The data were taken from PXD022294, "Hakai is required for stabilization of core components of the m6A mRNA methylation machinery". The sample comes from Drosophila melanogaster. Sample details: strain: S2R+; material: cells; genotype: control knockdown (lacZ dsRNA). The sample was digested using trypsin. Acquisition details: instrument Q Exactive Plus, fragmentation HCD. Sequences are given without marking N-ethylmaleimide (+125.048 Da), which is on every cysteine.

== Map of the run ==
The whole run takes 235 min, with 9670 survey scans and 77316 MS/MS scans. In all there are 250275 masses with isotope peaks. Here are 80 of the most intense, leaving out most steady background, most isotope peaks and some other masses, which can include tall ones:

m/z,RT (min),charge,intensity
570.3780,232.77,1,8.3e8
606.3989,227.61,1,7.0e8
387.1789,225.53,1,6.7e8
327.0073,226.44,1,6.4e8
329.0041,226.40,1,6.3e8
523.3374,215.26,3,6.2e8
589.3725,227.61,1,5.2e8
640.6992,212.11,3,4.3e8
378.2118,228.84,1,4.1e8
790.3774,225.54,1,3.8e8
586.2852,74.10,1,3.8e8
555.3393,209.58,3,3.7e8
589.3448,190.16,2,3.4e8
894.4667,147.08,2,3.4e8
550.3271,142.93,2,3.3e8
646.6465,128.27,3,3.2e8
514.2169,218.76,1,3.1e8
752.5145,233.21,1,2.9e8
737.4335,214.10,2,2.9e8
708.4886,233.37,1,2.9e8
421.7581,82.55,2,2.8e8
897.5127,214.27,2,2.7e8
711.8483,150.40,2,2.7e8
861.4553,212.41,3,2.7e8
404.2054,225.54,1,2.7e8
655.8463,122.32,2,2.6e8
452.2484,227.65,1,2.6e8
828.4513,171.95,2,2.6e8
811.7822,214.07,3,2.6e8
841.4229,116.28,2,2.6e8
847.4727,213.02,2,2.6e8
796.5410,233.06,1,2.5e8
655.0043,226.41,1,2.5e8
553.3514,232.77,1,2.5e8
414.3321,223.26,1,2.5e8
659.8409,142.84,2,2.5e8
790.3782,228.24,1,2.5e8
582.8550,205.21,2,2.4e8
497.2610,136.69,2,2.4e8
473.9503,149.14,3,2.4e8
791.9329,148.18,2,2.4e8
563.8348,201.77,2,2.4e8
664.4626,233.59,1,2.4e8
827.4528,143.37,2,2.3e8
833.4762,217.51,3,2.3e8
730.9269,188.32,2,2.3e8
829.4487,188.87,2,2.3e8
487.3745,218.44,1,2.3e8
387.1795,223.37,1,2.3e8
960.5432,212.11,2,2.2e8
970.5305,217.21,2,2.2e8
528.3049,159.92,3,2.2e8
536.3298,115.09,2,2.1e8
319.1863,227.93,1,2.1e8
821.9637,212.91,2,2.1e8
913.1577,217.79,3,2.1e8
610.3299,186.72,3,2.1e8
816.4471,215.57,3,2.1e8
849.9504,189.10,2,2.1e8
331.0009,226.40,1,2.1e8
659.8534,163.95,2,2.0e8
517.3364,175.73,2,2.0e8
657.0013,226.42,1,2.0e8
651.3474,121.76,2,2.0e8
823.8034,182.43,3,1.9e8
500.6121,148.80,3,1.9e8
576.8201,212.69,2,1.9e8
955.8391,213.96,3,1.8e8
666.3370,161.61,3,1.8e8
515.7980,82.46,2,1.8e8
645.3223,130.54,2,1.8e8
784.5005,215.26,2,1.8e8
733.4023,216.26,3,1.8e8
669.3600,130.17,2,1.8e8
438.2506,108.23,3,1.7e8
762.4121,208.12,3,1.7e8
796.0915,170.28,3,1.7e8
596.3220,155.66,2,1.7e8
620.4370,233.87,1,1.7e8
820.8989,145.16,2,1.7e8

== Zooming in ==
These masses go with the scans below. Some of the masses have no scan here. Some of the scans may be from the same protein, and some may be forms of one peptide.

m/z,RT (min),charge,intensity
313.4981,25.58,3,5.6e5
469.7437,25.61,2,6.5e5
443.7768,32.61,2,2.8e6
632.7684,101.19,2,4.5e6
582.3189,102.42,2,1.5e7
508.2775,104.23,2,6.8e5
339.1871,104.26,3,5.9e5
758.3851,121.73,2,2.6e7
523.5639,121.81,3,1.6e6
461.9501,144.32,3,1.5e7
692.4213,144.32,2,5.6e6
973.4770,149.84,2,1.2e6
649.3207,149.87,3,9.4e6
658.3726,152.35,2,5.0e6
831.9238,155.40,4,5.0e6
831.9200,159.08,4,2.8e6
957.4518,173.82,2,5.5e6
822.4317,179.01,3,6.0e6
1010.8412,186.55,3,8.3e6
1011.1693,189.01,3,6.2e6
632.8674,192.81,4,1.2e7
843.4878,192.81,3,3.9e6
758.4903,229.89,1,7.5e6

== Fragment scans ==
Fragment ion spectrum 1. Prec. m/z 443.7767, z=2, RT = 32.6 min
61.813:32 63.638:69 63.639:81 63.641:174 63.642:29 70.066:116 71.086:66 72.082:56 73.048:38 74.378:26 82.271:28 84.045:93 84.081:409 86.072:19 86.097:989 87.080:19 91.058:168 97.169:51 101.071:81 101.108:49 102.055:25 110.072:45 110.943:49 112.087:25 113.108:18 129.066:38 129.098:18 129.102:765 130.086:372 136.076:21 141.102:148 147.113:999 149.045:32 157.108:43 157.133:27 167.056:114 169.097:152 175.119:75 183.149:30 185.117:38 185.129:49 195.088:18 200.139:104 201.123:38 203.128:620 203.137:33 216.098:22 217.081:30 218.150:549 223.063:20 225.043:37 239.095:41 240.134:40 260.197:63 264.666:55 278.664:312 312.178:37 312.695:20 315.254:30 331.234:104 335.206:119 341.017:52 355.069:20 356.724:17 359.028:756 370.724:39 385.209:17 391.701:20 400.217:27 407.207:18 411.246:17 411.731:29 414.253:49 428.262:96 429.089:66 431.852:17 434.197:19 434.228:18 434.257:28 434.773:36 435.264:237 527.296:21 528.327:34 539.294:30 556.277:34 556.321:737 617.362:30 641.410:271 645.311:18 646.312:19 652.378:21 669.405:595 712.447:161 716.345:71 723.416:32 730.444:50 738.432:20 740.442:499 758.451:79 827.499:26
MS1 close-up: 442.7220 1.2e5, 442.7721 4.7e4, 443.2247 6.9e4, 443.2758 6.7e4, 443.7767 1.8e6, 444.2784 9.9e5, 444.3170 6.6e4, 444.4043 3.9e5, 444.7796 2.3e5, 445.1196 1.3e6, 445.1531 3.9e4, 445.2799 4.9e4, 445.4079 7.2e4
Interpreted peaks: 147.113 -> y(1), 218.150 -> y(2), 331.234 -> y(3), 617.362 -> y(6), 730.444 -> y(7), 428.262 -> b(4), 556.321 -> b(5), 278.664 -> b(5)(2+), 669.405 -> b(6), 335.206 -> b(6)(2+), 740.442 -> b(7), 370.724 -> b(7)(2+), 129.102 -> y(1)-18, 130.086 -> y(1)-17, 200.139 -> y(2)-18, 201.123 -> y(2)-17, 356.724 -> y(7)-18(2+), 539.294 -> b(5)-17, 652.378 -> b(6)-17, 723.416 -> b(7)-17, 528.327 -> a(5), 641.410 -> a(6), 712.447 -> a(7), 434.773 -> parent-18(2+), 435.264 -> parent-17(2+), 157.133 -> LA-28 internal, 185.129 -> LA internal, 400.217 -> ISAQ internal, 84.045 -> immonium Q-17, 84.081 -> immonium K-17, 86.097 -> immonium L/I, 101.071 -> immonium Q, 101.108 -> immonium K, 112.087 -> immonium R-17
Ranked matches:
* RISAQLAK | 99%

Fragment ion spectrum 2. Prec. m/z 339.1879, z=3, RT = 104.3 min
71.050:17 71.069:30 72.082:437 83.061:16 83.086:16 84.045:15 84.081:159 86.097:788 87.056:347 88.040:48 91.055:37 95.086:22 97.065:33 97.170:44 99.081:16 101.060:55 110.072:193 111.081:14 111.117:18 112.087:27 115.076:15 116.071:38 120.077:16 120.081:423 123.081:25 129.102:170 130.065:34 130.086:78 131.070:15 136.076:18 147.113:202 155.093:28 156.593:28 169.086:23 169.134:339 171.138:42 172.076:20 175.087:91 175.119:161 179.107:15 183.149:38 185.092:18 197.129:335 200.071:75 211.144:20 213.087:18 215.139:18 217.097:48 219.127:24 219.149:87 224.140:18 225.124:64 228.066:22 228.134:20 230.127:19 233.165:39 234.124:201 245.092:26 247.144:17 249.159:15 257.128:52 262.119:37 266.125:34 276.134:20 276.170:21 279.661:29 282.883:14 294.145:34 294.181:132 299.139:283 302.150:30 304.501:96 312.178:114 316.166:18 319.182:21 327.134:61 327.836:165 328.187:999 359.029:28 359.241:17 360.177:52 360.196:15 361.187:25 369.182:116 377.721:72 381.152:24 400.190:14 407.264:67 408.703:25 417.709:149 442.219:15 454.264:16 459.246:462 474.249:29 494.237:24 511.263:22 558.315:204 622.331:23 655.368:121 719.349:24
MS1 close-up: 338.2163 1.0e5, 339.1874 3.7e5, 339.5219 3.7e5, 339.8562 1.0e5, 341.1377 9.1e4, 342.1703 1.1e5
Interpreted peaks: 175.119 -> y(1), 312.178 -> y(2), 156.593 -> y(2)(2+), 459.246 -> y(3), 230.127 -> y(3)(2+), 558.315 -> y(4), 279.661 -> y(4)(2+), 655.368 -> y(5), 328.187 -> y(5)(2+), 219.127 -> y(5)(3+), 377.721 -> y(6)(2+), 262.119 -> b(2), 361.187 -> b(3), 442.219 -> y(3)-17, 245.092 -> b(2)-17, 87.056 -> a(1), 234.124 -> a(2), 169.134 -> VP-28 internal, 197.129 -> VP internal, 219.149 -> FV-28 internal, 247.144 -> FV internal, 72.082 -> immonium V, 110.072 -> immonium H, 112.087 -> immonium R-17, 120.081 -> immonium F
Ranked matches:
* NFVPVFHR | 99%

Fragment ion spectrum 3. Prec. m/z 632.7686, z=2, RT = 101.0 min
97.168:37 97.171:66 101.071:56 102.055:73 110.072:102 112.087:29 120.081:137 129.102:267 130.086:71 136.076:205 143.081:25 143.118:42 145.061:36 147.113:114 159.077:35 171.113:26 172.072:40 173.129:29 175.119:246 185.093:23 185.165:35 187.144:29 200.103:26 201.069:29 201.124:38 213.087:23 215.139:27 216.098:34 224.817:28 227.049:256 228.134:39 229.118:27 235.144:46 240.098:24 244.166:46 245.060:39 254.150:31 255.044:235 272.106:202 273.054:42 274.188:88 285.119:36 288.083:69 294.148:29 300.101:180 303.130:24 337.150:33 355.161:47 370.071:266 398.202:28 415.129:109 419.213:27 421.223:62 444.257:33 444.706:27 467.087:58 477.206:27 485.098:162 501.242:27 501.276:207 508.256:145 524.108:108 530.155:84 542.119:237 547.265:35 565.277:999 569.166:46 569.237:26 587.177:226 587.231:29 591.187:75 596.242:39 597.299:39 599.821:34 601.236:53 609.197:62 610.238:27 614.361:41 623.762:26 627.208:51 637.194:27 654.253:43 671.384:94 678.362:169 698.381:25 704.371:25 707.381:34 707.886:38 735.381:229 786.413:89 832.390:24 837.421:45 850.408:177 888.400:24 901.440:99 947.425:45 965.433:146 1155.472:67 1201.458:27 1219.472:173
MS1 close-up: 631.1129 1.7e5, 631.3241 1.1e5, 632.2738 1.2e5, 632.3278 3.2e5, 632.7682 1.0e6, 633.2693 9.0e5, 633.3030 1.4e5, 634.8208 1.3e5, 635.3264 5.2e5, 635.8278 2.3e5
Interpreted peaks: 175.119 -> y(1), 274.188 -> y(2), 421.223 -> y(3), 508.256 -> y(4), 565.277 -> y(5), 678.362 -> y(6), 735.381 -> y(7), 850.408 -> y(8), 965.433 -> y(9), 300.101 -> b(2), 415.129 -> b(3), 530.155 -> b(4), 587.177 -> b(5), 444.257 -> y(4)-64, 501.276 -> y(5)-64, 547.265 -> y(5)-18, 614.361 -> y(6)-64, 671.384 -> y(7)-64, 786.413 -> y(8)-64, 901.440 -> y(9)-64, 947.425 -> y(9)-18, 569.166 -> b(5)-18, 201.069 -> a(1), 272.106 -> a(2), 623.762 -> parent-18(2+), 228.134 -> GLG internal, 288.083 -> DDG internal, 112.087 -> immonium R-17
Ranked matches:
* CADDGLGSM[Oxidation]VR | 99%

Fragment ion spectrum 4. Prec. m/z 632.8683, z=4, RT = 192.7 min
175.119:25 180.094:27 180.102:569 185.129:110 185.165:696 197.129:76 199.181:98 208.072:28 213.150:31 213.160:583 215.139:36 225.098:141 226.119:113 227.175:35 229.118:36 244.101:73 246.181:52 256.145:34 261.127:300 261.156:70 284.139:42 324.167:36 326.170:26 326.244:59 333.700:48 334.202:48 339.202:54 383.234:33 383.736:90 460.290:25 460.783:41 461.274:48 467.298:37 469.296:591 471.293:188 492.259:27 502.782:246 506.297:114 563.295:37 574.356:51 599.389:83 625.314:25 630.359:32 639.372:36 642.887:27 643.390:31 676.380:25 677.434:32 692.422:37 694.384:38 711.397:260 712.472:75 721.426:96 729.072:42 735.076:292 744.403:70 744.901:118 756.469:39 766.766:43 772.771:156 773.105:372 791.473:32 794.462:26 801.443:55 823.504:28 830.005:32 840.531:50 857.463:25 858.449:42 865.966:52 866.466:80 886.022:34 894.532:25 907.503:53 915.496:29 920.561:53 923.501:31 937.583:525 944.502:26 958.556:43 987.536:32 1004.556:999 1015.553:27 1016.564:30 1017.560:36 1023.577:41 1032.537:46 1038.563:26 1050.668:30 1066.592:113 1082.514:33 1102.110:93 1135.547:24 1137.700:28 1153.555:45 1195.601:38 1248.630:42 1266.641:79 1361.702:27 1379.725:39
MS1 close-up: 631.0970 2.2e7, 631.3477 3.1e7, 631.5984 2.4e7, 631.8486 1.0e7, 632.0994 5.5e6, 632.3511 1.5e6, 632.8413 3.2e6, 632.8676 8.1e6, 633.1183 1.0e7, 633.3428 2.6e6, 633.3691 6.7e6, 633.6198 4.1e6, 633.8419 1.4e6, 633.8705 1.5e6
Interpreted peaks: 261.156 -> y(2), 471.293 -> y(4), 599.389 -> y(5), 712.472 -> y(6), 840.531 -> y(7), 937.583 -> y(8), 469.296 -> y(8)(2+), 1050.668 -> y(9), 1137.700 -> y(10), 642.887 -> y(11)(2+), 692.422 -> y(12)(2+), 756.469 -> y(13)(2+), 830.005 -> y(14)(2+), 958.556 -> y(16)(2+), 639.372 -> y(16)(3+), 1066.592 -> y(18)(2+), 711.397 -> y(18)(3+), 1102.110 -> y(19)(2+), 735.076 -> y(19)(3+), 772.771 -> y(20)(3+), 213.160 -> b(2), 326.244 -> b(3), 823.504 -> y(7)-17, 920.561 -> y(8)-17, 460.783 -> y(8)-17(2+), 185.165 -> a(2), 185.129 -> IA internal, 199.181 -> LI-28 internal, 226.119 -> PQ internal, 227.175 -> LI internal, 339.202 -> LPQ internal, 467.298 -> PQLK internal, 677.434 -> PQLKPI internal, 643.390 -> y(11)(2+) M+1, 773.105 -> y(20)(3+) M+1
Ranked matches:
* VLIASEEQFKVFSLPQLKPINK | 99%
Another precursor seems to contribute: LM[Oxidation]PWFLSNLK, 2+, precursor 632.84. Ions: 261.127 -> b(2), 461.274 -> y(4), 574.356 -> y(5), 721.426 -> y(6), 907.503 -> y(7), 1004.556 -> y(8)

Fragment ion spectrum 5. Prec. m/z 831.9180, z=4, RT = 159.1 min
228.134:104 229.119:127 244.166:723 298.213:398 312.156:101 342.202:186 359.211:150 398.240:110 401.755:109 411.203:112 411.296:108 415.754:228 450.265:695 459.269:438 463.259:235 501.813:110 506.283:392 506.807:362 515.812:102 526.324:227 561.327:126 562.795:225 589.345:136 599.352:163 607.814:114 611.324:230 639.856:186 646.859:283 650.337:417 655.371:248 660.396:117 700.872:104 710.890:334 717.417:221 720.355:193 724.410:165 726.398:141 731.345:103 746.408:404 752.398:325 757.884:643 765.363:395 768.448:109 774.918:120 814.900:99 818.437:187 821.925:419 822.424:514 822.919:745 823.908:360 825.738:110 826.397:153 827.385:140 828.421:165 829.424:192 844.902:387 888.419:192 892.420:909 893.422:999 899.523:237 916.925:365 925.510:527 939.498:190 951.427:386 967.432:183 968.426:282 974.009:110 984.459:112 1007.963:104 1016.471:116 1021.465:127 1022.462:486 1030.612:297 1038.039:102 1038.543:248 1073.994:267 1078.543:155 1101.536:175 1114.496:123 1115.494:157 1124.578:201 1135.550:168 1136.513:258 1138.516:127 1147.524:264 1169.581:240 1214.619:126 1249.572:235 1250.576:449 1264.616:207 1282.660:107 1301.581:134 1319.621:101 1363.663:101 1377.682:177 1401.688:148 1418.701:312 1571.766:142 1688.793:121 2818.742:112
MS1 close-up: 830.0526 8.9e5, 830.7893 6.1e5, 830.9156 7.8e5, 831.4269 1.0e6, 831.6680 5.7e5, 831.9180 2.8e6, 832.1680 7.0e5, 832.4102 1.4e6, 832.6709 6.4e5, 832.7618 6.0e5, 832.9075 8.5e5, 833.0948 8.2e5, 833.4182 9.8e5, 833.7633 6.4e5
Interpreted peaks: 506.283 -> y(4), 650.337 -> y(6), 765.363 -> y(7), 951.427 -> y(9), 1022.462 -> y(10), 1136.513 -> y(11), 1688.793 -> y(16), 844.902 -> y(16)(2+), 888.419 -> y(17)(2+), 916.925 -> y(18)(2+), 1016.471 -> y(20)(2+), 1073.994 -> y(21)(2+), 1147.524 -> y(22)(2+), 561.327 -> b(5), 660.396 -> b(6), 717.417 -> b(7), 359.211 -> b(7)(2+), 415.754 -> b(8)(2+), 459.269 -> b(9)(2+), 1030.612 -> b(10), 515.812 -> b(10)(2+), 589.345 -> b(11)(2+), 646.859 -> b(12)(2+), 710.890 -> b(13)(2+), 746.408 -> b(14)(2+), 774.918 -> b(15)(2+), 818.437 -> b(16)(2+), 974.009 -> b(19)(2+), 1038.039 -> b(20)(2+), 1007.963 -> y(20)-17(2+), 1138.516 -> y(22)-18(2+), 899.523 -> b(9)-18, 450.265 -> b(9)-18(2+), 506.807 -> b(10)-18(2+), 312.156 -> PVD internal, 1038.543 -> b(20)(2+) M+1
Ranked matches:
* HRAPVVGISIFDQAGSPVDQLNAGEN[Deamidated]GSPPHR at M+1 | 90%

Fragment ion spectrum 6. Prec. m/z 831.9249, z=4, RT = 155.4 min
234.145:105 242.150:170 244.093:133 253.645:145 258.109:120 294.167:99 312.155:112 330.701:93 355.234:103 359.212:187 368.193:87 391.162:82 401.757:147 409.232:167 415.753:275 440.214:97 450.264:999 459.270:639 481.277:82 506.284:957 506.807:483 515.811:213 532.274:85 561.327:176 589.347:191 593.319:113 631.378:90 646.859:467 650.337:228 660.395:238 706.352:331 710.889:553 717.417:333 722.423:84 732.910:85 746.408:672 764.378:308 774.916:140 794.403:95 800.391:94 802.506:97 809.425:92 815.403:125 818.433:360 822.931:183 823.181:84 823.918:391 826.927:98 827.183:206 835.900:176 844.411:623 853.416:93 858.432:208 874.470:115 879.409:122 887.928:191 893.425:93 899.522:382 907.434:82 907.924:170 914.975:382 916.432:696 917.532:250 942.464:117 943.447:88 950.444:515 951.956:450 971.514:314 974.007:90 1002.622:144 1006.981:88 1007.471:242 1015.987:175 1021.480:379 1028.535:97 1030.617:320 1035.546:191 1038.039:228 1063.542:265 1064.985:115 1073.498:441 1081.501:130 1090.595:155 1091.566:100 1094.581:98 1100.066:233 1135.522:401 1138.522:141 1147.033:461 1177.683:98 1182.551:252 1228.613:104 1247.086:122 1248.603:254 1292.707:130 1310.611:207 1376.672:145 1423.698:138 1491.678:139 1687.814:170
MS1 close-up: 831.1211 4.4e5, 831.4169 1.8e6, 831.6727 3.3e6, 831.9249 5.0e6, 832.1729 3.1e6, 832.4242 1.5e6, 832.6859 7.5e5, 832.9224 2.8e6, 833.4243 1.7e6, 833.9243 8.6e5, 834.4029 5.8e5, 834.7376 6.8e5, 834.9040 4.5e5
Interpreted peaks: 409.232 -> y(3), 506.284 -> y(4), 253.645 -> y(4)(2+), 593.319 -> y(5), 650.337 -> y(6), 764.378 -> y(7), 893.425 -> y(8), 950.444 -> y(9), 1021.480 -> y(10), 1135.522 -> y(11), 1248.603 -> y(12), 1376.672 -> y(13), 1687.814 -> y(16), 844.411 -> y(16)(2+), 887.928 -> y(17)(2+), 916.432 -> y(18)(2+), 951.956 -> y(19)(2+), 1015.987 -> y(20)(2+), 1073.498 -> y(21)(2+), 1147.033 -> y(22)(2+), 1247.086 -> y(24)(2+), 294.167 -> b(2), 561.327 -> b(5), 660.395 -> b(6), 330.701 -> b(6)(2+), 717.417 -> b(7), 359.212 -> b(7)(2+), 415.753 -> b(8)(2+), 917.532 -> b(9), 459.270 -> b(9)(2+), 1030.617 -> b(10), 515.811 -> b(10)(2+), 1177.683 -> b(11), 589.347 -> b(11)(2+), 1292.707 -> b(12), 646.859 -> b(12)(2+), 710.889 -> b(13)(2+), 746.408 -> b(14)(2+), 774.916 -> b(15)(2+), 818.433 -> b(16)(2+), 974.007 -> b(19)(2+), 1038.039 -> b(20)(2+), 1094.581 -> b(21)(2+), 835.900 -> y(16)-17(2+), 879.409 -> y(17)-17(2+), 907.434 -> y(18)-18(2+), 907.924 -> y(18)-17(2+), 943.447 -> y(19)-17(2+), 1006.981 -> y(20)-18(2+), 1007.471 -> y(20)-17(2+), 1064.985 -> y(21)-17(2+), 1138.522 -> y(22)-17(2+), 899.522 -> b(9)-18, 450.264 -> b(9)-18(2+), 506.807 -> b(10)-18(2+), 809.425 -> b(16)-18(2+), 1002.622 -> a(10), 826.927 -> parent-18(4+), 242.150 -> QL internal, 244.093 -> DQ internal, 258.109 -> AGE internal, 312.155 -> PVD internal, 391.162 -> FDQ internal, 440.214 -> PVDQ internal, 827.183 -> parent-18(4+) M+1
Ranked matches:
* HRAPVVGISIFDQAGSPVDQLNAGENGSPPHR at M+2 | 99%

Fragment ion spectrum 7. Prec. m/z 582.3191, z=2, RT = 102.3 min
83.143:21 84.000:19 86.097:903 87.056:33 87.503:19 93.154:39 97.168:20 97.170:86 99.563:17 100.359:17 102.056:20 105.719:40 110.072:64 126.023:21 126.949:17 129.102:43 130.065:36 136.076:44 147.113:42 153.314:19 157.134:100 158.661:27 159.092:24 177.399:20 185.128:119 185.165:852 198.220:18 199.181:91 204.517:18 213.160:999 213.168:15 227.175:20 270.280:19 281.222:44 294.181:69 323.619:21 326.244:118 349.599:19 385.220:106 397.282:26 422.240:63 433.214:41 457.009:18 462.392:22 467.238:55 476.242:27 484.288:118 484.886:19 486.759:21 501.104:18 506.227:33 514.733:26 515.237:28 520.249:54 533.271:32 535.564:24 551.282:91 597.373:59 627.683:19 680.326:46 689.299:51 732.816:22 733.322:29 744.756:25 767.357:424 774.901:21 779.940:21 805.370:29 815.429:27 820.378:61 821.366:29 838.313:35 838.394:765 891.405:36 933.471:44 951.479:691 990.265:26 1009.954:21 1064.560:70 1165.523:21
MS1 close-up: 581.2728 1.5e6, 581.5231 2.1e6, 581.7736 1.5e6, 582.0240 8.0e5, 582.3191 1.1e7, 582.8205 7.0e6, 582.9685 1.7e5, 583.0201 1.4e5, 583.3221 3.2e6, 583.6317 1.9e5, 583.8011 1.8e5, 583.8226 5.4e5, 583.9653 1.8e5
Interpreted peaks: 147.113 -> y(1), 294.181 -> y(2), 422.240 -> y(3), 551.282 -> y(4), 680.326 -> y(5), 767.357 -> y(6), 838.394 -> y(7), 951.479 -> y(8), 476.242 -> y(8)(2+), 1064.560 -> y(9), 213.160 -> b(2), 326.244 -> b(3), 397.282 -> b(4), 129.102 -> y(1)-18, 533.271 -> y(4)-18, 820.378 -> y(7)-18, 821.366 -> y(7)-17, 933.471 -> y(8)-18, 467.238 -> y(8)-18(2+), 185.165 -> a(2), 157.134 -> IA-28 internal, 185.128 -> IA internal, 199.181 -> LI-28 internal, 227.175 -> LI internal, 86.097 -> immonium L/I, 102.056 -> immonium E
Ranked matches:
* VLIASEEQFK | 99%
Another precursor seems to contribute: RIDVINM[Oxidation]SYGEHANWSNSGR, 4+, precursor 581.27. Ions: 385.220 -> b(3), 433.214 -> y(4), 484.288 -> b(4), 520.249 -> y(5), 597.373 -> b(5), 891.405 -> y(8)

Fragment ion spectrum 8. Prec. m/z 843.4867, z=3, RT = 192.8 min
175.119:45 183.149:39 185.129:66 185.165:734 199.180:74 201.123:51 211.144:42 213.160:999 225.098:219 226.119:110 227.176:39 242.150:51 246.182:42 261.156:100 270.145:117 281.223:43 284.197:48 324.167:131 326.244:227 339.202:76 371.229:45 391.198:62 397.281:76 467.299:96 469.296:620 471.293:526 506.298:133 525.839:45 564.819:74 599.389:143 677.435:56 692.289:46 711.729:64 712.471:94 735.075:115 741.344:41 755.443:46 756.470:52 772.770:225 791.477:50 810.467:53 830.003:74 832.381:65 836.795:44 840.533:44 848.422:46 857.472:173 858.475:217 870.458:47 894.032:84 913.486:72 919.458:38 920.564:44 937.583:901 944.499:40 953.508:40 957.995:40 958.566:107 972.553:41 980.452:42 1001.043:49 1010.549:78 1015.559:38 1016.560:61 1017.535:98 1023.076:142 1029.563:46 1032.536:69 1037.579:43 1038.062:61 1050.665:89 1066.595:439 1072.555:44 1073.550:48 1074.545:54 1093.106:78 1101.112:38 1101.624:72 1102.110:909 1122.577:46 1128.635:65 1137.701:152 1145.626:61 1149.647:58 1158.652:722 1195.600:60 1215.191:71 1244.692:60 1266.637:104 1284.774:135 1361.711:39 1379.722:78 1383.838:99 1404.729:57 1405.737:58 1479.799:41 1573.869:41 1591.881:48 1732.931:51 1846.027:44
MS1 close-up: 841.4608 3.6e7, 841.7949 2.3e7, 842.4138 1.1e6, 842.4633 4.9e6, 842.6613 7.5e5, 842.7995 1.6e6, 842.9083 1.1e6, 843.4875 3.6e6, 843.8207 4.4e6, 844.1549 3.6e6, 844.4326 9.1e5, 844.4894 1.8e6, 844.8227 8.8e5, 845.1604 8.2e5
The same neutral mass as scan 4, in a different charge state and at about the same time. Recurring here: scan 4's y(9), y(10), y(13)(2+), y(14)(2+), y(18)(2+), y(19)(2+), y(19)(3+) and y(20)(3+).
Interpreted peaks: 261.156 -> y(2), 471.293 -> y(4), 599.389 -> y(5), 712.471 -> y(6), 840.533 -> y(7), 937.583 -> y(8), 469.296 -> y(8)(2+), 1050.665 -> y(9), 525.839 -> y(9)(2+), 1137.701 -> y(10), 1284.774 -> y(11), 1383.838 -> y(12), 756.470 -> y(13)(2+), 830.003 -> y(14)(2+), 894.032 -> y(15)(2+), 1023.076 -> y(17)(2+), 1066.595 -> y(18)(2+), 1102.110 -> y(19)(2+), 735.075 -> y(19)(3+), 1158.652 -> y(20)(2+), 772.770 -> y(20)(3+), 1215.191 -> y(21)(2+), 810.467 -> y(21)(3+), 213.160 -> b(2), 326.244 -> b(3), 397.281 -> b(4), 870.458 -> b(8), 1017.535 -> b(9), 1145.626 -> b(10), 1244.692 -> b(11), 1591.881 -> b(14), 920.564 -> y(8)-17, 1093.106 -> y(19)-18(2+), 1149.647 -> y(20)-18(2+), 1573.869 -> b(14)-18, 185.165 -> a(2), 183.149 -> LP-28 internal, 185.129 -> IA internal, 199.180 -> LI-28 internal, 201.123 -> SL internal, 211.144 -> LP internal, 226.119 -> PQ internal, 227.176 -> LI internal, 242.150 -> QL internal, 339.202 -> LPQ internal, 467.299 -> PQLK internal, 677.435 -> PQLKPI internal
Ranked matches:
* VLIASEEQFKVFSLPQLKPINK | 99%

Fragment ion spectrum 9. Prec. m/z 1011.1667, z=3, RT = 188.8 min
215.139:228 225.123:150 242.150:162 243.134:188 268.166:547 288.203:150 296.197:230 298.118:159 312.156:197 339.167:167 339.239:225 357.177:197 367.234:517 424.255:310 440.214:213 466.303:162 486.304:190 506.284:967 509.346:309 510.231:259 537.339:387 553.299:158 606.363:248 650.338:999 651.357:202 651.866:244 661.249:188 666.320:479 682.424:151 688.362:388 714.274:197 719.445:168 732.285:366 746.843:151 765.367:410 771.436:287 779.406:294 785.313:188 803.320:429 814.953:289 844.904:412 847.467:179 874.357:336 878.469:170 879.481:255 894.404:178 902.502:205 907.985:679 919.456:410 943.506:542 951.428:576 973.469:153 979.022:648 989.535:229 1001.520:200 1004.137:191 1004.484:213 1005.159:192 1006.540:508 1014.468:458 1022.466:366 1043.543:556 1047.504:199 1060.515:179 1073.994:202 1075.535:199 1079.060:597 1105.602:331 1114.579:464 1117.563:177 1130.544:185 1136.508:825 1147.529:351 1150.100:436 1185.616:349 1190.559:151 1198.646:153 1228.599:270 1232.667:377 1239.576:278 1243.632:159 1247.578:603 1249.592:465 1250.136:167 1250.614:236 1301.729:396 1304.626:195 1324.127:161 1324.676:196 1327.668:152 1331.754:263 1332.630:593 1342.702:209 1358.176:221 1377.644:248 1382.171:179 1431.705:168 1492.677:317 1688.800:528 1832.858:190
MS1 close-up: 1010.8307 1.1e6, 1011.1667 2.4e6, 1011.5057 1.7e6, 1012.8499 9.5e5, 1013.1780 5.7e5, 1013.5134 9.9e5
Interpreted peaks: 506.284 -> y(4), 650.338 -> y(6), 765.367 -> y(7), 894.404 -> y(8), 951.428 -> y(9), 1022.466 -> y(10), 1136.508 -> y(11), 1249.592 -> y(12), 1377.644 -> y(13), 1492.677 -> y(14), 746.843 -> y(14)(2+), 1688.800 -> y(16), 844.904 -> y(16)(2+), 1832.858 -> y(18), 1073.994 -> y(21)(2+), 1147.529 -> y(22)(2+), 1247.578 -> y(24)(2+), 1332.630 -> y(26)(2+), 1382.171 -> y(27)(2+), 1431.705 -> y(28)(2+), 268.166 -> b(3), 367.234 -> b(4), 424.255 -> b(5), 537.339 -> b(6), 1198.646 -> b(12), 1342.702 -> b(14), 1324.127 -> y(26)-17(2+), 606.363 -> b(7)-18, 719.445 -> b(8)-18, 339.239 -> a(4), 509.346 -> a(6), 1005.159 -> parent-17(3+), 296.197 -> PVV internal, 312.156 -> PVD internal, 339.167 -> GSPP internal, 357.177 -> DQL internal, 440.214 -> PVDQ internal, 466.303 -> PVVGI internal, 553.299 -> PVDQL internal
Ranked matches:
* APVVGISIFDQAGSPVDQLNAGEN[Deamidated]GSPPHR at M+1 | 85%

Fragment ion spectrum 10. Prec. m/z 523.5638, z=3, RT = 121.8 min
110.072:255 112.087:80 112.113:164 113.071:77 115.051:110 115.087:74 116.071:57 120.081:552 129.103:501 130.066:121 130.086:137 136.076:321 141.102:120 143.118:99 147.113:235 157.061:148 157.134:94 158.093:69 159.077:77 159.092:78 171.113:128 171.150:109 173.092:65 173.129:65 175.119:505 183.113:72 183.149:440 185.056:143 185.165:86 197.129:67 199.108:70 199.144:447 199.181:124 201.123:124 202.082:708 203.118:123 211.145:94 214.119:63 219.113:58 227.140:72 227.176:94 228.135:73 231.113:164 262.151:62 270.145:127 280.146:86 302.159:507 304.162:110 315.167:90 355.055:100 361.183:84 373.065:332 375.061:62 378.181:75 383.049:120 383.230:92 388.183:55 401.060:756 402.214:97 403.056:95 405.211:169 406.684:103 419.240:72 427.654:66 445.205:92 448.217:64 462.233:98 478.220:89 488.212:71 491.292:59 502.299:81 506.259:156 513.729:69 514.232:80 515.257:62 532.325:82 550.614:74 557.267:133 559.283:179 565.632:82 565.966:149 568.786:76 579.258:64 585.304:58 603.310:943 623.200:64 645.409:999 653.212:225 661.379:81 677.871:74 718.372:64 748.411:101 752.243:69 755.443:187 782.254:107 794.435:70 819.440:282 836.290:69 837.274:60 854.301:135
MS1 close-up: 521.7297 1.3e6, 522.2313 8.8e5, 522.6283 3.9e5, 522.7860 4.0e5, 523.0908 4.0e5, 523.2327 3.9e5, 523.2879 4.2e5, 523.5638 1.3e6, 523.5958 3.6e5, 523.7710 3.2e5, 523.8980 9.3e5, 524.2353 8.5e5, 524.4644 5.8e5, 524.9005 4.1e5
Interpreted peaks: 175.119 -> y(1), 304.162 -> y(2), 405.211 -> y(3), 506.259 -> y(4), 603.310 -> y(5), 302.159 -> y(5)(2+), 202.082 -> b(2), 315.167 -> b(3), 653.212 -> b(6), 782.254 -> b(7), 158.093 -> y(1)-17, 388.183 -> y(3)-17, 585.304 -> y(5)-18, 185.056 -> b(2)-17, 383.230 -> AIPT internal, 112.087 -> immonium R-17
Ranked matches:
* SNLLDGEAIPTTER + an iron(III) ion in place of three protons (+52.911 Da) (site open) | 90%

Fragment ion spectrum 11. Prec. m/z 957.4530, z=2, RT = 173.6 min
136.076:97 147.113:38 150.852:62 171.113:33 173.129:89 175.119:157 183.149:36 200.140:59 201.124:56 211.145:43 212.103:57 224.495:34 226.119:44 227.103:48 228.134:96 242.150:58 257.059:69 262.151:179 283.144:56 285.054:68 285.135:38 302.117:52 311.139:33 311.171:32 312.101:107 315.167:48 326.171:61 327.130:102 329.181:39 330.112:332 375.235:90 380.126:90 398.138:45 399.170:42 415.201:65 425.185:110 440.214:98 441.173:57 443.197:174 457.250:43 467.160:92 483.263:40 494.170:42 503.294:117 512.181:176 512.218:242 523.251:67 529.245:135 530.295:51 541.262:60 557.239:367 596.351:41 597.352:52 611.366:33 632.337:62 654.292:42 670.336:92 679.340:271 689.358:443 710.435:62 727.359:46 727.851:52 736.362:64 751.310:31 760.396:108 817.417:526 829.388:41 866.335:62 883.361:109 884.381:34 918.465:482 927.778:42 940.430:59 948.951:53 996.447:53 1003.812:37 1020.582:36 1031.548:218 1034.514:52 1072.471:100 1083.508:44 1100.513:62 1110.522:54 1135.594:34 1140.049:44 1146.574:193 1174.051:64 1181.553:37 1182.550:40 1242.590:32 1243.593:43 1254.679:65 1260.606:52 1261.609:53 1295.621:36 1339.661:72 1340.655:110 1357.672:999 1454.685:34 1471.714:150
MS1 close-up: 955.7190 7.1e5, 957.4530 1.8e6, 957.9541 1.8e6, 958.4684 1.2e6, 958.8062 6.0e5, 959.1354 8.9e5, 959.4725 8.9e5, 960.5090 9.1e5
Interpreted peaks: 175.119 -> y(1), 262.151 -> y(2), 375.235 -> y(3), 503.294 -> y(4), 632.337 -> y(5), 689.358 -> y(6), 760.396 -> y(7), 817.417 -> y(8), 918.465 -> y(9), 1031.548 -> y(10), 1146.574 -> y(11), 1357.672 -> y(13), 679.340 -> y(13)(2+), 1471.714 -> y(14), 736.362 -> y(14)(2+), 330.112 -> b(2), 443.197 -> b(3), 557.239 -> b(4), 654.292 -> b(5), 883.361 -> b(7), 996.447 -> b(8), 1243.593 -> y(12)-17, 1339.661 -> y(13)-18, 1340.655 -> y(13)-17, 670.336 -> y(13)-18(2+), 1454.685 -> y(14)-17, 727.359 -> y(14)-18(2+), 727.851 -> y(14)-17(2+), 312.101 -> b(2)-18, 425.185 -> b(3)-18, 751.310 -> b(6)-17, 866.335 -> b(7)-17, 302.117 -> a(2), 415.201 -> a(3), 529.245 -> a(4), 948.951 -> parent-17(2+), 173.129 -> LS-28 internal, 200.140 -> LN-28 internal, 201.124 -> LS internal, 212.103 -> NP internal, 228.134 -> LN internal, 242.150 -> QL internal, 311.171 -> TLN-18 internal, 327.130 -> PND internal, 329.181 -> TLN internal, 440.214 -> PNDL internal, 441.173 -> NPND internal, 541.262 -> PNDLT internal
Ranked matches:
* CTLNPNDLTGAGEQLSR | 99%

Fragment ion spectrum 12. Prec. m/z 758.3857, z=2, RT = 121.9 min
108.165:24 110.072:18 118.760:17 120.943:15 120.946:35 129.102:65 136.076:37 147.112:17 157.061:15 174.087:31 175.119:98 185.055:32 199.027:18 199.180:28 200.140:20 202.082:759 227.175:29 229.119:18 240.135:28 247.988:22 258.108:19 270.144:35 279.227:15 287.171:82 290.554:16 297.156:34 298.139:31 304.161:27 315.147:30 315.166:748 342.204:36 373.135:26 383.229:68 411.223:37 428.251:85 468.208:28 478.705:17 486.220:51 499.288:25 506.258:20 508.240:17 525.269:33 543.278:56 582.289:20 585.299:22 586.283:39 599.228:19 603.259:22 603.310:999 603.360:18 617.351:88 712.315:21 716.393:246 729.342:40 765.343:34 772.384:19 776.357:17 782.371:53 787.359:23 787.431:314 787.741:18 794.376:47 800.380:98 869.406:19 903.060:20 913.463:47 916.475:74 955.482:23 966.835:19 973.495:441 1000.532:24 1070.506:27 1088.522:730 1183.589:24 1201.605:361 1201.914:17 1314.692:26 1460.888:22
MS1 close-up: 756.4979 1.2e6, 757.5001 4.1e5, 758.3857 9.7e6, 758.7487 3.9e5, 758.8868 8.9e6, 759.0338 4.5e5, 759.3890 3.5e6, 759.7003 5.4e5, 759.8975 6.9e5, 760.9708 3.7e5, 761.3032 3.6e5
Against scan 10, the neutral mass is about 52.91 Da lighter. Shared peaks include scan 10's b(2), b(3), y(1), y(2), y(4) and y(5). Shifted by that mass: scan 10's b(7) to 729.342.
Interpreted peaks: 175.119 -> y(1), 304.161 -> y(2), 506.258 -> y(4), 603.310 -> y(5), 716.393 -> y(6), 787.431 -> y(7), 916.475 -> y(8), 973.495 -> y(9), 1088.522 -> y(10), 1201.605 -> y(11), 1314.692 -> y(12), 202.082 -> b(2), 315.166 -> b(3), 428.251 -> b(4), 543.278 -> b(5), 729.342 -> b(7), 800.380 -> b(8), 913.463 -> b(9), 585.299 -> y(5)-18, 586.283 -> y(5)-17, 955.482 -> y(9)-18, 1070.506 -> y(10)-18, 1183.589 -> y(11)-18, 185.055 -> b(2)-17, 297.156 -> b(3)-18, 298.139 -> b(3)-17, 411.223 -> b(4)-17, 525.269 -> b(5)-18, 582.289 -> b(6)-18, 712.315 -> b(7)-17, 782.371 -> b(8)-18, 174.087 -> a(2), 287.171 -> a(3), 772.384 -> a(8), 199.180 -> LL-28 internal, 227.175 -> LL internal, 229.119 -> LD internal, 258.108 -> GEA internal, 342.204 -> LLD internal, 373.135 -> DGEA internal, 383.229 -> AIPT internal
Ranked matches:
* SNLLDGEAIPTTER | 99%

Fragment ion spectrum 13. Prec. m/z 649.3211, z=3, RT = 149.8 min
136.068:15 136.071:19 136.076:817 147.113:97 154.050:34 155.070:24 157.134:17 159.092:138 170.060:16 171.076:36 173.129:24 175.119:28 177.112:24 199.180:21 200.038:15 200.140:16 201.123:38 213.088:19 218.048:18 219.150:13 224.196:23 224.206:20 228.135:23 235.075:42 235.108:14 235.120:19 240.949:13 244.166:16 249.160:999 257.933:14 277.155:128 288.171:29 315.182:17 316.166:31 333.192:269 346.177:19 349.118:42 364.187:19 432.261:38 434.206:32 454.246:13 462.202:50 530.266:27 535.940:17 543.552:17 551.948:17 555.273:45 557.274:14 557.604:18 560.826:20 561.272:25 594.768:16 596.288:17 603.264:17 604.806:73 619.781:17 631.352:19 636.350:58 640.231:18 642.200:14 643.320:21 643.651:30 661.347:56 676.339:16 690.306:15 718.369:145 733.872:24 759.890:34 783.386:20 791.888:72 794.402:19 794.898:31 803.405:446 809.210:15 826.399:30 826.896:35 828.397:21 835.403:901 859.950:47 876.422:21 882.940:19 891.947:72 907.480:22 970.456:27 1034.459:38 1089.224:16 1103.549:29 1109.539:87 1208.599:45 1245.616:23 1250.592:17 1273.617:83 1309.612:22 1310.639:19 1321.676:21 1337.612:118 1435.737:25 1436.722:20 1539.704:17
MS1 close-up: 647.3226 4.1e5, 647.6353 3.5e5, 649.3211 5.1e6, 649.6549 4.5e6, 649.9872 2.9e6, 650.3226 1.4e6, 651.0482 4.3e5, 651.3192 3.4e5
Interpreted peaks: 147.113 -> y(1), 333.192 -> y(2), 432.261 -> y(3), 636.350 -> y(5), 907.480 -> y(7), 454.246 -> y(7)(2+), 1109.539 -> y(9), 555.273 -> y(9)(2+), 1208.599 -> y(10), 604.806 -> y(10)(2+), 661.347 -> y(11)(2+), 1435.737 -> y(12), 718.369 -> y(12)(2+), 791.888 -> y(13)(2+), 835.403 -> y(14)(2+), 557.274 -> y(14)(3+), 891.947 -> y(15)(2+), 277.155 -> b(2), 364.187 -> b(3), 315.182 -> y(2)-18, 316.166 -> y(2)-17, 596.288 -> y(10)-17(2+), 759.890 -> y(13)-64(2+), 803.405 -> y(14)-64(2+), 826.399 -> y(14)-18(2+), 826.896 -> y(14)-17(2+), 859.950 -> y(15)-64(2+), 882.940 -> y(15)-18(2+), 346.177 -> b(3)-18, 249.160 -> a(2), 643.320 -> parent-18(3+), 643.651 -> parent-17(3+), 173.129 -> IS-28 internal, 200.140 -> NL-28 internal, 201.123 -> IS internal, 228.135 -> NL internal, 235.075 -> SM[Oxidation] internal, 349.118 -> SM[Oxidation]N internal, 462.202 -> ISM[Oxidation]N internal, 136.076 -> immonium Y, 159.092 -> immonium W, 557.604 -> y(14)(3+) M+1
Ranked matches:
* YISM[Oxidation]NLVSDRDGFVWK | 99%

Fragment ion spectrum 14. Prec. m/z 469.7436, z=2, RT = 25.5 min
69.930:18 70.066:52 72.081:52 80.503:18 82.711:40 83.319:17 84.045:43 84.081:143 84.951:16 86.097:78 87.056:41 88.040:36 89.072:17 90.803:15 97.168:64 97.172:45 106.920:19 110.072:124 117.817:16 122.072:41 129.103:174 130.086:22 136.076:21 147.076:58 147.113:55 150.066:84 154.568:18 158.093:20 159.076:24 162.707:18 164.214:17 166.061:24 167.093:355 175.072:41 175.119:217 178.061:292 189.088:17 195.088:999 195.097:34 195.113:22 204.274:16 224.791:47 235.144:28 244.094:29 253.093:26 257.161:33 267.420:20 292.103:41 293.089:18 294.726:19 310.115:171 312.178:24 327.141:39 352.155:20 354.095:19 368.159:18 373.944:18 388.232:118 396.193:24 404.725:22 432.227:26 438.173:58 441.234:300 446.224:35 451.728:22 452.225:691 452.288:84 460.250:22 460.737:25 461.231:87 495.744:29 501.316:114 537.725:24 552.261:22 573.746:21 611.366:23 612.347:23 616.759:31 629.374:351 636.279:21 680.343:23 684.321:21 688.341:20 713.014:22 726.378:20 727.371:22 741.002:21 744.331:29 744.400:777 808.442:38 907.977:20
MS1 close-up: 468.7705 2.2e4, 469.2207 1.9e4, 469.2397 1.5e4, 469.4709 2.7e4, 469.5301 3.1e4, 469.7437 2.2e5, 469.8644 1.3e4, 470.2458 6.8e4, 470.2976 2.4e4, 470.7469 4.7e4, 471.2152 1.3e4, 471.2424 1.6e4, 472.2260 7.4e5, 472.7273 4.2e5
Interpreted peaks: 175.119 -> y(1), 388.232 -> y(3), 501.316 -> y(4), 629.374 -> y(5), 744.400 -> y(6), 441.234 -> y(7)(2+), 195.088 -> b(2), 310.115 -> b(3), 438.173 -> b(4), 158.093 -> y(1)-17, 257.161 -> y(2)-17, 612.347 -> y(5)-17, 727.371 -> y(6)-17, 432.227 -> y(7)-18(2+), 292.103 -> b(3)-18, 167.093 -> a(2), 460.737 -> parent-18(2+), 461.231 -> parent-17(2+), 244.094 -> DQ internal, 253.093 -> HD internal, 72.081 -> immonium V, 84.045 -> immonium Q-17, 86.097 -> immonium L/I, 87.056 -> immonium N, 88.040 -> immonium D, 110.072 -> immonium H
Ranked matches:
* GHDQLNVR | 99%

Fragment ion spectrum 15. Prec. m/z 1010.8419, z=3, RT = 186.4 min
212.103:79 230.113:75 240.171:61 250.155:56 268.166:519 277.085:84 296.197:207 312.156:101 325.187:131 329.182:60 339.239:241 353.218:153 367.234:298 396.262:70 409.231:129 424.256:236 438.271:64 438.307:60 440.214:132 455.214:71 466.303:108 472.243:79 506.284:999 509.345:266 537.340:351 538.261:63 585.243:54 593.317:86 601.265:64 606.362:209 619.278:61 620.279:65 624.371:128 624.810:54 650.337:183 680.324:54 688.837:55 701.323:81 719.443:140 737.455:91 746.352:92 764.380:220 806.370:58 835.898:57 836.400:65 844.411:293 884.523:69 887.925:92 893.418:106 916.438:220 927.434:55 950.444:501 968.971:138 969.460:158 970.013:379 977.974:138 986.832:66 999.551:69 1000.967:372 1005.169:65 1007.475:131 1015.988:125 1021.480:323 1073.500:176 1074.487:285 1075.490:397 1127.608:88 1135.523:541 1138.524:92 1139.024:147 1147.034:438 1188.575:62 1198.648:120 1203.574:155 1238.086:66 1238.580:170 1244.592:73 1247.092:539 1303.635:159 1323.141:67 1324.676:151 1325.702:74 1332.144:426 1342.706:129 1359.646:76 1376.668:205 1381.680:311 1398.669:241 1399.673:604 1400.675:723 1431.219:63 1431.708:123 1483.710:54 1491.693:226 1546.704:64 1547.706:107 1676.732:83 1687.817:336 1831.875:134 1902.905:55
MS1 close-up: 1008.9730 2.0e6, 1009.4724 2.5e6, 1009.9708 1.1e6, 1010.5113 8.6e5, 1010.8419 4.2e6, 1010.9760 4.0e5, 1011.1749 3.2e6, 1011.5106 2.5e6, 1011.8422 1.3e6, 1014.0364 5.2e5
Interpreted peaks: 409.231 -> y(3), 506.284 -> y(4), 593.317 -> y(5), 650.337 -> y(6), 764.380 -> y(7), 893.418 -> y(8), 950.444 -> y(9), 1021.480 -> y(10), 1135.523 -> y(11), 624.810 -> y(12)(2+), 1376.668 -> y(13), 688.837 -> y(13)(2+), 1491.693 -> y(14), 746.352 -> y(14)(2+), 1687.817 -> y(16), 844.411 -> y(16)(2+), 887.925 -> y(17)(2+), 1831.875 -> y(18), 916.438 -> y(18)(2+), 1902.905 -> y(19), 1015.988 -> y(20)(2+), 1073.500 -> y(21)(2+), 1147.034 -> y(22)(2+), 1203.574 -> y(23)(2+), 1247.092 -> y(24)(2+), 1303.635 -> y(25)(2+), 1332.144 -> y(26)(2+), 1381.680 -> y(27)(2+), 1431.219 -> y(28)(2+), 986.832 -> y(29)(3+), 268.166 -> b(3), 367.234 -> b(4), 424.256 -> b(5), 537.340 -> b(6), 624.371 -> b(7), 737.455 -> b(8), 884.523 -> b(9), 999.551 -> b(10), 1127.608 -> b(11), 1198.648 -> b(12), 1342.706 -> b(14), 1359.646 -> y(13)-17, 680.324 -> y(13)-17(2+), 835.898 -> y(16)-17(2+), 1007.475 -> y(20)-17(2+), 1138.524 -> y(22)-17(2+), 1238.086 -> y(24)-18(2+), 1238.580 -> y(24)-17(2+), 1323.141 -> y(26)-18(2+), 250.155 -> b(3)-18, 606.362 -> b(7)-18, 719.443 -> b(8)-18, 240.171 -> a(3), 339.239 -> a(4), 396.262 -> a(5), 509.345 -> a(6), 296.197 -> PVV internal, 312.156 -> PVD internal, 353.218 -> PVVG internal, 440.214 -> PVDQ internal, 466.303 -> PVVGI internal, 836.400 -> y(16)-17(2+) M+1, 1139.024 -> y(22)-17(2+) M+1
Ranked matches:
* APVVGISIFDQAGSPVDQLNAGENGSPPHR at M+1 | 99%

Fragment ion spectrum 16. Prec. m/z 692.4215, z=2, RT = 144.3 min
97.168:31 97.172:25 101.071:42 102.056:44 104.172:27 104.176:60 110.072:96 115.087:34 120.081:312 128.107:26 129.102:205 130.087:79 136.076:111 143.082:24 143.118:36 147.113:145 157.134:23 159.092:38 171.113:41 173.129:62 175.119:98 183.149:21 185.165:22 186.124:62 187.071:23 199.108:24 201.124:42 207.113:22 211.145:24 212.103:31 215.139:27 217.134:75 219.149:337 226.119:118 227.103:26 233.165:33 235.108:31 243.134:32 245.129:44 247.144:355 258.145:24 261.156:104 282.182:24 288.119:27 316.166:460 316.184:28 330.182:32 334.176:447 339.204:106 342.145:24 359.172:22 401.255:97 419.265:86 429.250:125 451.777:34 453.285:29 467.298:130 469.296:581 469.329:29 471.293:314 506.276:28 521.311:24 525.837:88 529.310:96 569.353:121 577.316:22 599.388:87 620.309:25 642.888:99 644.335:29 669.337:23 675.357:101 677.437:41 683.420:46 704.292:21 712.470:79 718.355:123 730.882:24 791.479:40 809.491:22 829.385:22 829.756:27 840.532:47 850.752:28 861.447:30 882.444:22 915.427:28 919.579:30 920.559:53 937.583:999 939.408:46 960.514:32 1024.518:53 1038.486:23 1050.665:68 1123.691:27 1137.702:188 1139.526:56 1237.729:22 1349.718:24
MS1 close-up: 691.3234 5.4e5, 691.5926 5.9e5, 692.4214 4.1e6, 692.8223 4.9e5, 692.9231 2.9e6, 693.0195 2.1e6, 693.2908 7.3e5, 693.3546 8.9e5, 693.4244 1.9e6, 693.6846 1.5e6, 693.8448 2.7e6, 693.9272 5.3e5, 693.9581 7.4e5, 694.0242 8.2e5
Relative to scan 8, this peptide measures about 1144.61 Da lighter. Recurring here: that scan's y(5), y(6), y(7), y(8), y(8)(2+), y(9), y(9)(2+) and y(10). Moved by the same mass, divided by the ion's charge: that scan's y(21)(2+) to 642.888 (y(11)(2+) here).
Interpreted peaks: 147.113 -> y(1), 261.156 -> y(2), 471.293 -> y(4), 599.388 -> y(5), 712.470 -> y(6), 840.532 -> y(7), 937.583 -> y(8), 469.296 -> y(8)(2+), 1050.665 -> y(9), 525.837 -> y(9)(2+), 1137.702 -> y(10), 569.353 -> y(10)(2+), 642.888 -> y(11)(2+), 247.144 -> b(2), 334.176 -> b(3), 1123.691 -> b(10), 1237.729 -> b(11), 129.102 -> y(1)-18, 130.087 -> y(1)-17, 453.285 -> y(4)-18, 920.559 -> y(8)-17, 316.166 -> b(3)-18, 429.250 -> b(4)-18, 219.149 -> a(2), 683.420 -> parent-18(2+), 173.129 -> SL-28 internal, 183.149 -> LP-28 internal, 201.124 -> SL internal, 207.113 -> FS-28 internal, 211.145 -> LP internal, 226.119 -> PQ internal, 235.108 -> FS internal, 339.204 -> LPQ internal, 467.298 -> PQLK internal, 677.437 -> PQLKPI internal, 101.071 -> immonium Q, 120.081 -> immonium F
Ranked matches:
* VFSLPQLKPINK | 99%

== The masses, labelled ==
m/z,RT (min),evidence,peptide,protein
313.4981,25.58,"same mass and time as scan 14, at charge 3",GHDQLNVR,l(2)gl
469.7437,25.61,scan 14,GHDQLNVR,l(2)gl
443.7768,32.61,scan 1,RISAQLAK,l(2)gl
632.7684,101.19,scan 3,CADDGLGSM[Oxidation]VR,l(2)gl
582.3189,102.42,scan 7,VLIASEEQFK,l(2)gl
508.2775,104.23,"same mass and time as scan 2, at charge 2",NFVPVFHR,l(2)gl
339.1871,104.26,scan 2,NFVPVFHR,l(2)gl
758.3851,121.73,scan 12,SNLLDGEAIPTTER,l(2)gl
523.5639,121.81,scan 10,"SNLLDGEAIPTTER and an iron(III) ion in place of three protons (+52.911 Da), position not fixed by the fragments",l(2)gl
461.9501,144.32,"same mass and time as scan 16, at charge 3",VFSLPQLKPINK,l(2)gl
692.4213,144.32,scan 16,VFSLPQLKPINK,l(2)gl
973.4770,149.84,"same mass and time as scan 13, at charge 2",YISM[Oxidation]NLVSDRDGFVWK,l(2)gl
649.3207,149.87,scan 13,YISM[Oxidation]NLVSDRDGFVWK,l(2)gl
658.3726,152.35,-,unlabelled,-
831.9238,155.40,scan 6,HRAPVVGISIFDQAGSPVDQLNAGENGSPPHR at M+2,l(2)gl
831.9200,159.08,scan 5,HRAPVVGISIFDQAGSPVDQLNAGEN[Deamidated]GSPPHR at M+1,l(2)gl
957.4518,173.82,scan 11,CTLNPNDLTGAGEQLSR,l(2)gl
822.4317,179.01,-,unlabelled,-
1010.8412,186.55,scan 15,APVVGISIFDQAGSPVDQLNAGENGSPPHR at M+1,l(2)gl
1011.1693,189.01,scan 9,APVVGISIFDQAGSPVDQLNAGEN[Deamidated]GSPPHR at M+1,l(2)gl
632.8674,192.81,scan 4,VLIASEEQFKVFSLPQLKPINK,l(2)gl
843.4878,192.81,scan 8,VLIASEEQFKVFSLPQLKPINK,l(2)gl
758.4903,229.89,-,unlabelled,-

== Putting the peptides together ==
- Scans 1, 2, 3, 4, 5, 6, 7, 8, 9, 10, 11, 12, 13, 14, 15 and 16: 12 peptides of Lethal(2) giant larvae protein (l(2)gl, P08111). These scans cover residues 549-586, 629-653, 699-709, 768-775 and 781-834 of its 1161 residues.